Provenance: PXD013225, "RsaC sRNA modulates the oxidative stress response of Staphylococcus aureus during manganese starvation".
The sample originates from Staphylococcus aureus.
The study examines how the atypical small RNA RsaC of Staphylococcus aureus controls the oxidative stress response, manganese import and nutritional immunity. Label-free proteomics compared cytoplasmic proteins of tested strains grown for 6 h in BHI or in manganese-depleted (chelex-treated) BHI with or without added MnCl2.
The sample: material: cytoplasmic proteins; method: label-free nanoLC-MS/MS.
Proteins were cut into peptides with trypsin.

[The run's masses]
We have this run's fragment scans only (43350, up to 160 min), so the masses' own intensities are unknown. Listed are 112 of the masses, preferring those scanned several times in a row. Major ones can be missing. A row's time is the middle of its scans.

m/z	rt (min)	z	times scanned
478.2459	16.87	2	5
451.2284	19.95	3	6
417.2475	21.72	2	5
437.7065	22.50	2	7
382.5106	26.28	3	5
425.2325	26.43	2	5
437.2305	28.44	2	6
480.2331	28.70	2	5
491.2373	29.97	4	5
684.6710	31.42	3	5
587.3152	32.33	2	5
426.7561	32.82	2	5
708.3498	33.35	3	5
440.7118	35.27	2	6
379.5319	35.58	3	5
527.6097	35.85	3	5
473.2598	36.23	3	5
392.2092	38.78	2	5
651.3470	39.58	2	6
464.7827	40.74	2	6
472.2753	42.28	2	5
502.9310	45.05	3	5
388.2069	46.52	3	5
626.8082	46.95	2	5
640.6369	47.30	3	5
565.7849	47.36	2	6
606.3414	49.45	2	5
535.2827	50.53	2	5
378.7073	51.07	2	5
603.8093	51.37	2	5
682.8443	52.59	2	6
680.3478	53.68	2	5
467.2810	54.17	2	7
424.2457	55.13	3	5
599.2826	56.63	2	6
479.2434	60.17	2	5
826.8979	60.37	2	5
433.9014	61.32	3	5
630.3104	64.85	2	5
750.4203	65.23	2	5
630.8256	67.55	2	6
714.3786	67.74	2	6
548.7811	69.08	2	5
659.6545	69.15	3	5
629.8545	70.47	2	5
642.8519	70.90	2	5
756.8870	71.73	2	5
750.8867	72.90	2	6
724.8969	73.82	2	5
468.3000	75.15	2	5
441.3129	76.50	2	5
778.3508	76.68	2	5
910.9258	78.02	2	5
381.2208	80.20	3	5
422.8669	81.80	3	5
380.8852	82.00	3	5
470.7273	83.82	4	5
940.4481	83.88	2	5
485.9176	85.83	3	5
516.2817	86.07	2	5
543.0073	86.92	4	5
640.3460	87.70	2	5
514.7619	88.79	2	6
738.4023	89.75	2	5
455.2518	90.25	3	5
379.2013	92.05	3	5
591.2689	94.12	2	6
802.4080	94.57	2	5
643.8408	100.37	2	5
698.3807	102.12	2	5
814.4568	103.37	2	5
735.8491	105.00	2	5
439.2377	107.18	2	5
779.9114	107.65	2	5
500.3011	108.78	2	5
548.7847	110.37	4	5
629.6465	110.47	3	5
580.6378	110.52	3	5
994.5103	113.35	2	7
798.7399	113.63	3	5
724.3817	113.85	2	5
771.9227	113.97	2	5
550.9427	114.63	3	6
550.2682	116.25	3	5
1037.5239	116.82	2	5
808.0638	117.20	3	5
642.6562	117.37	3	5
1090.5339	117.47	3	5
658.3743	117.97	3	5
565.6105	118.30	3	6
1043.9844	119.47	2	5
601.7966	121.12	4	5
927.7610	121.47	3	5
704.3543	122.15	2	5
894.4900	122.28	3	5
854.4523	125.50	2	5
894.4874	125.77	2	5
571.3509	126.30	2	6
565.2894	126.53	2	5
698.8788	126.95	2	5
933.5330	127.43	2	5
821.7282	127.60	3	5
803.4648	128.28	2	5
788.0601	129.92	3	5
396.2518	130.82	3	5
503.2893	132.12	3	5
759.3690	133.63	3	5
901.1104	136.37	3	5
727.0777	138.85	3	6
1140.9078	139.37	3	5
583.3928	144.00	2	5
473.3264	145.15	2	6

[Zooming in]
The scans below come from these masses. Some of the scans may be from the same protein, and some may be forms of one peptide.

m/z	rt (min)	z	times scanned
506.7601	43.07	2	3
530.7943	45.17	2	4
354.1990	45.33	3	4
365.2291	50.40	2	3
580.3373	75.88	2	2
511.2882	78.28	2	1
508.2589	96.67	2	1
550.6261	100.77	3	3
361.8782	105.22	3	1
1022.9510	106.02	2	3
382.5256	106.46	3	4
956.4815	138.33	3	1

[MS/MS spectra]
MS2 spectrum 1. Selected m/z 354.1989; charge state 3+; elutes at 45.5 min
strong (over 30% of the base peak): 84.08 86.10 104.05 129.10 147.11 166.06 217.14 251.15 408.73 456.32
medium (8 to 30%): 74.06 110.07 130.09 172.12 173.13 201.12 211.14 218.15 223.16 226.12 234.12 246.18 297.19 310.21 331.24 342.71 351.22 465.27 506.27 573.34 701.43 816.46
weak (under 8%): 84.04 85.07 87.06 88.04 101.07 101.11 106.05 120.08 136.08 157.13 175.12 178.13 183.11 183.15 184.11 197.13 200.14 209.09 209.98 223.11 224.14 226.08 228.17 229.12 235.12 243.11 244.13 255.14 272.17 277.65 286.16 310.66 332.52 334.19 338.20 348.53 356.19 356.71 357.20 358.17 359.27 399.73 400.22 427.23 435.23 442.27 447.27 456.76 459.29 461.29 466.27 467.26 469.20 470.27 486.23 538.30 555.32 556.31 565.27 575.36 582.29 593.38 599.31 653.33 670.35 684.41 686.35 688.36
Ranking:
#1 MLDKNQLAK (prob. 99%)
Protein: Probable uridylyltransferase SAV2171 (SAV2171, Q99S95)
Assignments:
- imm. M, 104.05
- imm. L/I, 86.10
- y(1)-H2O, 129.10
- imm. K-NH3, 84.08
- y(1), 147.11
- a(2), 217.14
- y(7)^2+, 408.73
- y(1)-NH3, 130.09
- y(2), 218.15
- y(8)^2+, 465.27
- y(5), 573.34
- y(6)^2+, 351.22
- y(2)-NH3, 201.12
- y(7), 816.46
- y(6)-NH3^2+, 342.71
- y(1)^2+, 74.06
- y(6), 701.43
- y(3), 331.24
- internal-NQ, 243.11
- internal-DK, 244.13
- y(7)-NH3^2+, 400.22
- imm. Q-NH3, 84.04
- internal-LD, 229.12
- y(4)-NH3, 442.27
- y(4), 459.29
- y(8)-NH3^2+, 456.76
- imm. N, 87.06
- y(5)-NH3, 556.31
- imm. D, 88.04
- y(6)-NH3, 684.41
- y(2)-H2O, 200.14
- internal-NQLA, 427.23
- imm. K, 101.11
- internal-DKN, 358.17
- y(7)-H2O^2+, 399.73
- imm. Q, 101.07
- internal-DKNQ, 486.23
- precursor-NH3^3+, 348.53

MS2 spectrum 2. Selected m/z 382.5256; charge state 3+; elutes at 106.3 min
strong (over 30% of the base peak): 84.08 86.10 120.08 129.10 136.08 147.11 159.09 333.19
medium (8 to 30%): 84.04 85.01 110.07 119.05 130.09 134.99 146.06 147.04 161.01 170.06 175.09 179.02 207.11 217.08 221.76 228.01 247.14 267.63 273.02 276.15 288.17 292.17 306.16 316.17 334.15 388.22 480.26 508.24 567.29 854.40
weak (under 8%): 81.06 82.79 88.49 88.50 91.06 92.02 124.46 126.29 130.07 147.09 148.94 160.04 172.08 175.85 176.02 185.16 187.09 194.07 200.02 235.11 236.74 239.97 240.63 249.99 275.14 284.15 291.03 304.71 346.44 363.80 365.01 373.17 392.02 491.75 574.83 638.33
Ranking:
#1 YKTDASFWK (prob. 99%)
Protein: Thioredoxin (NCTC8317_01881, A0AB74Q5Q8)
Assignments:
- imm. Y, 136.08
- y(1)-H2O, 129.10
- imm. K-NH3, 84.08
- imm. F, 120.08
- y(2), 333.19
- imm. W, 159.09
- y(1), 147.11
- y(1)-NH3, 130.09
- y(3), 480.26
- y(4), 567.29
- y(2)-NH3, 316.17
- b(2), 292.17
- b(4), 508.24
- y(7), 854.40
- y(8)^2+, 491.75
- b(2)-NH3, 275.14
- y(4)^2+, 284.15
- y(3)^2+, 240.63
- y(5), 638.33

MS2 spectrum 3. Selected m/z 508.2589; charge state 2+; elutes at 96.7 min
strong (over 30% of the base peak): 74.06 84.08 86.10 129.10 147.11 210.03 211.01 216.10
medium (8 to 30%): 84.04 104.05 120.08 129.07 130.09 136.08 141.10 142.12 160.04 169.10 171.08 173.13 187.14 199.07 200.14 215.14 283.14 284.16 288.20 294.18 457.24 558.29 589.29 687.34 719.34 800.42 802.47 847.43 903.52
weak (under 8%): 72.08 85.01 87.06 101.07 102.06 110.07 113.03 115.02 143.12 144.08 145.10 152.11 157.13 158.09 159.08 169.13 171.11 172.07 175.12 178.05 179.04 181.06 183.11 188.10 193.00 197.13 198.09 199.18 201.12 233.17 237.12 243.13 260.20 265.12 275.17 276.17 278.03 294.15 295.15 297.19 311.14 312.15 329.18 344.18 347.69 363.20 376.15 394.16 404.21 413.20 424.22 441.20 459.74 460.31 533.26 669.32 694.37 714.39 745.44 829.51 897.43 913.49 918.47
Ranking:
#1 TNLETYFK (prob. 99%)
Protein: Thioredoxin (NCTC8317_01881, A0AB74Q5Q8)
Assignments:
- imm. L/I, 86.10
- y(1)-H2O, 129.10
- a(1), 74.06
- b(2), 216.10
- y(1), 147.11
- imm. K-NH3, 84.08
- imm. Y, 136.08
- y(2), 294.18
- y(4), 558.29
- y(6), 800.42
- imm. F, 120.08
- y(5), 687.34
- y(1)-NH3, 130.09
- y(3), 457.24
- imm. E-H2O, 84.04
- b(2)-NH3, 199.07
- a(2), 188.10
- y(7)-NH3, 897.43
- y(5)-H2O, 669.32
- b(2)-H2O, 198.09
- b(3), 329.18
- imm. E, 102.06
- imm. N, 87.06
- internal-LET, 344.18
- b(4)-NH3, 441.20
- b(3)-NH3, 312.15
- y(2)-H2O, 276.17
- internal-ETY, 394.16
- internal-ETY-H2O, 376.15

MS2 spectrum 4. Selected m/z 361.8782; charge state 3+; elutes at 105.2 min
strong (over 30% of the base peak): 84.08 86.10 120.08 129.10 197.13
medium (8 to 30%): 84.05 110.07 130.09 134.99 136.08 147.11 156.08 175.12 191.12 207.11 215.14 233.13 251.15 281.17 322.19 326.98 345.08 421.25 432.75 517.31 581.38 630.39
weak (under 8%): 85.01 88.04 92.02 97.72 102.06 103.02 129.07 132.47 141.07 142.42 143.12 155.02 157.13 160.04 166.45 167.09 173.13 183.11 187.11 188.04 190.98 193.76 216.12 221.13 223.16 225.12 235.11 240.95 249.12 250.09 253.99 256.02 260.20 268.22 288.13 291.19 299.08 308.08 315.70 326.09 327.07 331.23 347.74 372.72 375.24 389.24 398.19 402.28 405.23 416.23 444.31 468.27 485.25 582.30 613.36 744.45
Ranking:
#1 ELPYHLAIK (prob. 99%)
Protein: Probable uridylyltransferase SAV2171 (SAV2171, Q99S95)
Assignments:
- imm. L/I, 86.10
- y(1)-H2O, 129.10
- imm. K-NH3, 84.08
- imm. H, 110.07
- a(2), 215.14
- y(7)^2+, 421.25
- y(7)^3+, 281.17
- y(5), 581.38
- y(1)-NH3, 130.09
- y(1), 147.11
- imm. E-H2O, 84.05
- imm. Y, 136.08
- internal-HLA, 322.19
- y(3), 331.23
- y(6), 744.45
- internal-PYH, 398.19
- a(1), 102.06
- y(4), 444.31
- b(2)-H2O, 225.12
- y(5)^2+, 291.19
- internal-YHLA, 485.25
- y(6)^2+, 372.72
- y(2), 260.20

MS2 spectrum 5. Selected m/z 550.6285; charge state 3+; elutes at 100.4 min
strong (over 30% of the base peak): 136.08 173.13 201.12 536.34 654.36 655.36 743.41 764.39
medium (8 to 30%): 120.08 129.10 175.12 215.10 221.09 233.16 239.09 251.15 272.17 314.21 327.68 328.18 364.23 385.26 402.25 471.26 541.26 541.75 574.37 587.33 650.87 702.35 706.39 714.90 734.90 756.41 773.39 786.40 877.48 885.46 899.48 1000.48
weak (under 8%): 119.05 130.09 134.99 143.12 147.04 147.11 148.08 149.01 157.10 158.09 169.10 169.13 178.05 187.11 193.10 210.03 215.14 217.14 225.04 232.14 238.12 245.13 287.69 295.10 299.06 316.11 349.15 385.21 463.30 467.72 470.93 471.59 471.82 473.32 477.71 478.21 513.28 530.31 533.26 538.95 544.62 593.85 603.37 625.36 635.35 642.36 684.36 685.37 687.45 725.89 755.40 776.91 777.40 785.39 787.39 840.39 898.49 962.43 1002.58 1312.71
Ranking:
#1 YGQNDERVITGLKR picked at isotope +1 (prob. 90%)
Protein: Small ribosomal subunit protein uS8 (rpsH, P66629)
Assignments:
- imm. Y, 136.08
- y(13)^2+, 743.41
- y(9)^2+, 536.34
- y(11)^2+, 650.87
- internal-VIT, 314.21
- y(1), 175.12
- y(7)-NH3^2+, 385.26
- y(12)^2+, 714.90
- y(13)-NH3^2+, 734.90
- y(5), 574.37
- y(12)-NH3^2+, 706.39
- b(2), 221.09
- y(10)^2+, 593.85
- y(4), 473.32
- y(6), 687.45
- y(8)-NH3^2+, 463.30
- a(2), 193.10
- y(8)^2+, 471.82
- y(11)-NH3^2+, 642.36
- precursor-NH3^3+, 544.62
- b(3), 349.15
- y(5)^2+, 287.69
- b(8), 962.43
- y(1)-NH3, 158.09

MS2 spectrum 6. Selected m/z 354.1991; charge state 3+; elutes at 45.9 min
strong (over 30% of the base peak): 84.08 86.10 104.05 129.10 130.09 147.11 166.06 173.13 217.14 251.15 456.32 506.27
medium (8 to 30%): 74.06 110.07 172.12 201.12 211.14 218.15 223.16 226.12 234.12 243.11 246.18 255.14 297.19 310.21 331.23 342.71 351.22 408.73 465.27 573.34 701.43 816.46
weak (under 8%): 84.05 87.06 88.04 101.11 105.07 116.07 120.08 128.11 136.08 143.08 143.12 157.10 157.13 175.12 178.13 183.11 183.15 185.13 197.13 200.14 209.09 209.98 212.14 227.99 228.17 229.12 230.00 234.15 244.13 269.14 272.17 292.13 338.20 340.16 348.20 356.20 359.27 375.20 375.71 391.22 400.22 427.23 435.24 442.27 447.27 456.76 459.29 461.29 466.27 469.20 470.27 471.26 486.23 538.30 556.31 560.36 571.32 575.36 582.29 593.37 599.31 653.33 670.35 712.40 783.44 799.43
Same precursor as scan 1 and at about the same time. Recurring here: that scan's y(3), y(4), y(5), y(6), y(6)^2+, y(7), y(7)^2+ and y(8)^2+.
Ranking:
#1 MLDKNQLAK (prob. 99%)
Protein: Probable uridylyltransferase SAV2171 (SAV2171, Q99S95)
Assignments:
- imm. M, 104.05
- imm. L/I, 86.10
- y(1)-H2O, 129.10
- imm. K-NH3, 84.08
- y(1), 147.11
- a(2), 217.14
- y(1)-NH3, 130.09
- y(7)^2+, 408.73
- y(2), 218.15
- y(2)-NH3, 201.12
- y(5), 573.34
- y(6)^2+, 351.22
- y(8)^2+, 465.27
- y(3), 331.23
- y(1)^2+, 74.06
- y(7), 816.46
- y(6)-NH3^2+, 342.71
- y(6), 701.43
- imm. N, 87.06
- y(7)-NH3^2+, 400.22
- imm. Q-NH3, 84.05
- y(4)-NH3, 442.27
- imm. D, 88.04
- y(4), 459.29
- y(5)-NH3, 556.31
- y(8)-NH3^2+, 456.76
- y(2)-H2O, 200.14
- internal-NQLA, 427.23
- imm. K, 101.11
- y(7)-NH3, 799.43
- internal-LDKN, 471.26
- internal-DKNQ, 486.23

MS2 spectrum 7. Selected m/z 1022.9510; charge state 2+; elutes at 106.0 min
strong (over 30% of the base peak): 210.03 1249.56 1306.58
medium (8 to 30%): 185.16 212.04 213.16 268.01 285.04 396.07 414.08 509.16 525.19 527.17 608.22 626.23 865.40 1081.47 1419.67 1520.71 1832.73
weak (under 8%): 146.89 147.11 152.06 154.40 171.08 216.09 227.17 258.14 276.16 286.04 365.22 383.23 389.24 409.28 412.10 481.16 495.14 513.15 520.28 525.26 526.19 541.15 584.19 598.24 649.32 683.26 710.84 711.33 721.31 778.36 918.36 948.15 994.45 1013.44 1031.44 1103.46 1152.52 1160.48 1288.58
Ranking: unassigned

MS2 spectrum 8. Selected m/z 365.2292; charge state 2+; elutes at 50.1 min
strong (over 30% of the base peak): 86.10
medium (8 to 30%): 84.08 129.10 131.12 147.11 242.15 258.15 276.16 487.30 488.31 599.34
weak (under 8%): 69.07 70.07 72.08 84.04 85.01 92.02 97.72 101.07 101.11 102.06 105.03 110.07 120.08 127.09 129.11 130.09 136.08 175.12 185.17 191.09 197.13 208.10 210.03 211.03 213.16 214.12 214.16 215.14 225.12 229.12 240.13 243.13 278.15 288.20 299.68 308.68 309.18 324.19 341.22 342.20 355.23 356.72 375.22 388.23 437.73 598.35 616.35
Ranking:
#1 AVAIDLK (prob. 50%)
#2 anything else (prob. 50%)
Protein: DUF2750 domain-containing protein (ACR79_10865, W8U450), if the peptide is right
Assignments:
- imm. L/I, 86.10
- y(1), 147.11
- y(1)-H2O, 129.10
- y(4), 488.31
- b(3), 242.15
- imm. K-NH3, 84.08
- imm. V, 72.08
- y(1)-NH3, 130.09
- y(3), 375.22
- a(3), 214.16
- internal-ID, 229.12
- internal-IDL, 342.20
- b(4), 355.23
- precursor-NH3^2+, 356.72
- imm. K, 101.11

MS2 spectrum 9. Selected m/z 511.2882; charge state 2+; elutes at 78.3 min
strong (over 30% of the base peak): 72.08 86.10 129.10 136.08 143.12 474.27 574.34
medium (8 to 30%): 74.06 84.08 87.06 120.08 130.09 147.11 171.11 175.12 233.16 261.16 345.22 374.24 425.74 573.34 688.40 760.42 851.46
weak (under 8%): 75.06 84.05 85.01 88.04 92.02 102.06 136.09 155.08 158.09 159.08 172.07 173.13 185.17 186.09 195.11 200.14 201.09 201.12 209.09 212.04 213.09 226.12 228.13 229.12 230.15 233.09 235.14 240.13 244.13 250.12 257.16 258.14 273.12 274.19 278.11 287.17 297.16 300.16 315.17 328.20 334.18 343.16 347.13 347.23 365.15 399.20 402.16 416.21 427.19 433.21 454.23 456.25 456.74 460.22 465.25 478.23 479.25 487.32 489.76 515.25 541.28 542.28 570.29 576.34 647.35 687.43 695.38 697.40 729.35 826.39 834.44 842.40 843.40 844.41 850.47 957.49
Ranking:
#1 AVYNSILNK (prob. 99%)
Protein: Thioredoxin (NCTC8317_01881, A0AB74Q5Q8)
Assignments:
- a(2), 143.12
- imm. L/I, 86.10
- imm. V, 72.08
- imm. Y, 136.08
- y(1)-H2O, 129.10
- y(7), 851.46
- b(2), 171.11
- y(2), 261.16
- imm. K-NH3, 84.08
- y(6), 688.40
- y(3), 374.24
- y(1), 147.11
- imm. N, 87.06
- y(1)-NH3, 130.09
- internal-YN, 278.11
- internal-SI, 201.12
- internal-NSI, 315.17
- internal-YNS, 365.15
- internal-LN-CO, 200.14
- internal-YNS-H2O, 347.13
- y(2)-NH3, 244.13
- internal-NSI-H2O, 297.16
- internal-YN-CO, 250.12
- y(4), 487.32
- internal-YNSI, 478.23
- internal-LN, 228.13
- y(7)-NH3, 834.44
- internal-SI-CO, 173.13
- b(3), 334.18
Likely co-fragmented peptide: TKGEPGTGNIVEAVR/3 at m/z 509.94, with y(1) 175.12, b(2) 230.15, y(2) 274.19, b(3) 287.17, y(3) 345.22, b(4) 416.21, y(4) 474.27, b(6) 570.29, y(5) 573.34, b(9) 842.40

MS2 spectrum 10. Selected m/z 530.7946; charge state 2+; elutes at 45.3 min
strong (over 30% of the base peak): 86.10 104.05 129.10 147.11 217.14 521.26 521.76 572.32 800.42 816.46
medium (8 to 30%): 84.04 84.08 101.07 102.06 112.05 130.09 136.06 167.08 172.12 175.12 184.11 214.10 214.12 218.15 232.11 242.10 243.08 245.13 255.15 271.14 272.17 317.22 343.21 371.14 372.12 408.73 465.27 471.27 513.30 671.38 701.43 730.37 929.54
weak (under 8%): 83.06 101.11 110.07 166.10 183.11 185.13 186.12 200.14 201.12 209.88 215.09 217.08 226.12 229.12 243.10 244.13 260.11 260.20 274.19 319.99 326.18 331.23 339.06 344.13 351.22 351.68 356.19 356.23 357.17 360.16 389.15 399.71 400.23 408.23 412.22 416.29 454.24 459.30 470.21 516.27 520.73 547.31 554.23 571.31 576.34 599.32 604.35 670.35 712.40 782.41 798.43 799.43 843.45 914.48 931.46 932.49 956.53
Same neutral mass as scan 1, in a different charge state and at about the same time. Shared peaks include scan 1's y(2), y(3), y(4), y(6), y(6)^2+, y(7), y(7)^2+ and y(8)^2+.
Ranking:
#1 MLDKNQLAK (prob. 99%)
Protein: Probable uridylyltransferase SAV2171 (SAV2171, Q99S95)
Assignments:
- a(2), 217.14
- imm. M, 104.05
- y(7), 816.46
- y(1), 147.11
- y(1)-H2O, 129.10
- imm. L/I, 86.10
- imm. K-NH3, 84.08
- y(8)^2+, 465.27
- y(2), 218.15
- y(7)^2+, 408.73
- y(1)-NH3, 130.09
- y(8), 929.54
- b(2), 245.13
- y(6), 701.43
- imm. Q-NH3, 84.04
- b(6), 730.37
- imm. Q, 101.07
- b(3), 360.16
- y(2)-NH3, 201.12
- y(6)^2+, 351.22
- y(2)-H2O, 200.14
- y(3), 331.23
- internal-NQL, 356.19
- y(7)-NH3, 799.43
- imm. K, 101.11
- b(7), 843.45
- b(6)-NH3^2+, 357.17
- y(4), 459.30
- b(8), 914.48
- y(7)-NH3^2+, 400.23
Likely co-fragmented peptide: QMEVTQAPR/2 at m/z 530.27, with y(1) 175.12, b(2) 260.11, y(2) 272.17, y(3) 343.21, b(3) 389.15, y(4) 471.27, y(5) 572.32, y(6) 671.38, y(7) 800.42

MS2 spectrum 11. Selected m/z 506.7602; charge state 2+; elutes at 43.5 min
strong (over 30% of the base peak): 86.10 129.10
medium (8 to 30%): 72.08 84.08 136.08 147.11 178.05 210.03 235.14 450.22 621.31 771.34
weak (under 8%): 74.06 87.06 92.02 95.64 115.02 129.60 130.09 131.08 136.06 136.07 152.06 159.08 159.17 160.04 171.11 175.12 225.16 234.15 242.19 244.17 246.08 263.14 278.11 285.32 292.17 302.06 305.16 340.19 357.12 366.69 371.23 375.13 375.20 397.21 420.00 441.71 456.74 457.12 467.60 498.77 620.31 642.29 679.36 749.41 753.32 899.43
Ranking:
#1 IKEMNYSK (prob. 99%)
Protein: Thioredoxin (NCTC8317_01881, A0AB74Q5Q8)
Assignments:
- y(1)-H2O, 129.10
- imm. L/I, 86.10
- y(6), 771.34
- y(7)^2+, 450.22
- imm. K-NH3, 84.08
- imm. Y, 136.08
- y(1), 147.11
- y(1)-NH3, 130.09
- y(7), 899.43
- y(5), 642.29
- y(2), 234.15
- y(7)-NH3^2+, 441.71
- y(6)-H2O, 753.32
- internal-EMN, 375.13
- y(3), 397.21
- internal-EMN-H2O, 357.12
- b(3), 371.23
- b(2)-NH3, 225.16
- b(2), 242.19
- imm. N, 87.06

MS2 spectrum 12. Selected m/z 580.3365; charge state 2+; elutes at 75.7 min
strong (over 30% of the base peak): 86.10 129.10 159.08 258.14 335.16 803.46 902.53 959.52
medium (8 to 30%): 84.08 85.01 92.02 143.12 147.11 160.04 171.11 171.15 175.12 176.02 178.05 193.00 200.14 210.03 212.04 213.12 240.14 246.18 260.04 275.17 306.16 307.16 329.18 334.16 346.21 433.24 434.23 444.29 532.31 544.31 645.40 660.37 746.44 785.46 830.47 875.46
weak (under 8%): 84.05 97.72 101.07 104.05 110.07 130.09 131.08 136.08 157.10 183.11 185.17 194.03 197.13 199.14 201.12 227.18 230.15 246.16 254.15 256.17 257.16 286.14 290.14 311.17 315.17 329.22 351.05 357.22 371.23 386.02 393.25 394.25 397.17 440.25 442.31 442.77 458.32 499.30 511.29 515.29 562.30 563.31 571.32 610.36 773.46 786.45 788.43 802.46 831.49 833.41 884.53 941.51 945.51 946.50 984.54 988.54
Ranking:
#1 TGVVGTIVSAQK (prob. 99%)
Protein: DUF2750 domain-containing protein (ACR79_10865, W8U450)
Assignments:
- b(3), 258.14
- y(1)-H2O, 129.10
- y(8), 803.46
- y(9), 902.53
- imm. L/I, 86.10
- b(2), 159.08
- y(4), 433.24
- y(5), 532.31
- imm. K-NH3, 84.08
- y(1), 147.11
- y(8)-H2O, 785.46
- y(6), 645.40
- y(7), 746.44
- y(3), 346.21
- b(3)-H2O, 240.14
- y(2), 275.17
- y(3)-NH3, 329.18
- a(2), 131.08
- b(4), 357.22
- a(4), 329.22
- y(9)-H2O, 884.53
- y(2)-H2O, 257.16
- y(1)-NH3, 130.09
- internal-VGTI, 371.23
- imm. Q, 101.07
- a(3), 230.15
- imm. Q-NH3, 84.05
- y(9)-H2O^2+, 442.77
- b(6), 515.29
- b(7)-H2O, 610.36
- internal-GVV, 256.17

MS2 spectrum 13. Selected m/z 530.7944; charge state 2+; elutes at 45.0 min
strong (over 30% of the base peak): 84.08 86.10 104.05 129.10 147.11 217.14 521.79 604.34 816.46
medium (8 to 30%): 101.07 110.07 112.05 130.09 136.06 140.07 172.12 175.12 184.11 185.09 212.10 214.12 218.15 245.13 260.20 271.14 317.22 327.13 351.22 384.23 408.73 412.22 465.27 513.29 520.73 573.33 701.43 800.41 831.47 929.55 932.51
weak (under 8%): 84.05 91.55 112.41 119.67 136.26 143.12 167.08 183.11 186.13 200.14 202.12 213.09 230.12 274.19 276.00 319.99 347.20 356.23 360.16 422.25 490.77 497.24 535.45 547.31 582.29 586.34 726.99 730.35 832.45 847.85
The same precursor as scan 10 and at about the same time. Shared peaks include that scan's y(1), y(2), y(6), y(6)^2+, y(7), y(7)^2+, y(8) and y(8)^2+.
Ranking:
#1 MLDKNQLAK (prob. 99%)
Protein: Probable uridylyltransferase SAV2171 (SAV2171, Q99S95)
Assignments:
- a(2), 217.14
- imm. L/I, 86.10
- y(1)-H2O, 129.10
- precursor-H2O^2+, 521.79
- imm. M, 104.05
- y(7), 816.46
- y(1), 147.11
- imm. K-NH3, 84.08
- y(2), 218.15
- y(1)-NH3, 130.09
- y(8)^2+, 465.27
- b(2), 245.13
- y(5), 573.33
- y(6), 701.43
- y(7)^2+, 408.73
- y(8), 929.55
- imm. Q, 101.07
- y(6)^2+, 351.22
- b(3), 360.16
- imm. Q-NH3, 84.05
- y(2)-H2O, 200.14
- b(6), 730.35

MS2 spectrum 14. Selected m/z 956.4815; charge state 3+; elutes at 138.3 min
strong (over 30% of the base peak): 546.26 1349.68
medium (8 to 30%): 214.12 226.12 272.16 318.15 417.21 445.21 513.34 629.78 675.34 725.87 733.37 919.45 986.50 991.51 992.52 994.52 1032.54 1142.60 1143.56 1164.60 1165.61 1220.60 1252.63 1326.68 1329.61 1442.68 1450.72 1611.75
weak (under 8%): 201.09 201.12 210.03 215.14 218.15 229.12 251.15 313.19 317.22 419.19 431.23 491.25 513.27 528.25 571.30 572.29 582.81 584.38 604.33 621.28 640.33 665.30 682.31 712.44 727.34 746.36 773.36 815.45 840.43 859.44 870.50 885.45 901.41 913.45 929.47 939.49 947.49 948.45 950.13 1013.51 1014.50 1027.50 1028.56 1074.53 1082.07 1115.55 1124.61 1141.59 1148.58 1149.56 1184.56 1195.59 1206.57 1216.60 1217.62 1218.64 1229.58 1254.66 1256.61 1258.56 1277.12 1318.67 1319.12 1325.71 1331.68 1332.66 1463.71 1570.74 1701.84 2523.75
Ranking: not identified
A peptide near this m/z would explain some peaks: HLGGFPISGQFLAC[Carbamidomethyl]TNPQVIEQHDAK/3 at m/z 955.48, with y(2) 218.15, b(2) 251.15, y(6) 727.34, y(8) 939.49, b(10) 994.52, y(10) 1164.60, b(12) 1254.66

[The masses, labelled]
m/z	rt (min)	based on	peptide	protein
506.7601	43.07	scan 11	IKEMNYSK	Thioredoxin (A0AB74Q5Q8)
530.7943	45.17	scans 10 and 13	MLDKNQLAK	SAV2171
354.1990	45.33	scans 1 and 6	MLDKNQLAK	SAV2171
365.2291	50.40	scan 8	AVAIDLK (uncertain)	DUF2750 domain-containing protein (W8U450), if the peptide is right
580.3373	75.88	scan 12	TGVVGTIVSAQK	DUF2750 domain-containing protein (W8U450)
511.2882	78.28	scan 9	AVYNSILNK	Thioredoxin (A0AB74Q5Q8)
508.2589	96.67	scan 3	TNLETYFK	Thioredoxin (A0AB74Q5Q8)
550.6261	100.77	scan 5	YGQNDERVITGLKR picked at isotope +1	rpsH
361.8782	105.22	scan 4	ELPYHLAIK	SAV2171
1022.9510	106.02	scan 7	no label	-
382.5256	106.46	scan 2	YKTDASFWK	Thioredoxin (A0AB74Q5Q8)
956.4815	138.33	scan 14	no label	-

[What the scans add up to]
- Scans 1, 4, 6, 10 and 13: 2 peptides of Probable uridylyltransferase SAV2171 (SAV2171, Q99S95). These scans cover residues 1-9 and 318-326 of its 395 residues.
- Scans 2, 3, 9 and 11: 4 peptides of Thioredoxin (NCTC8317_01881, A0AB74Q5Q8). These scans cover residues 2-9, 47-54 and 166-183 of its 187 residues.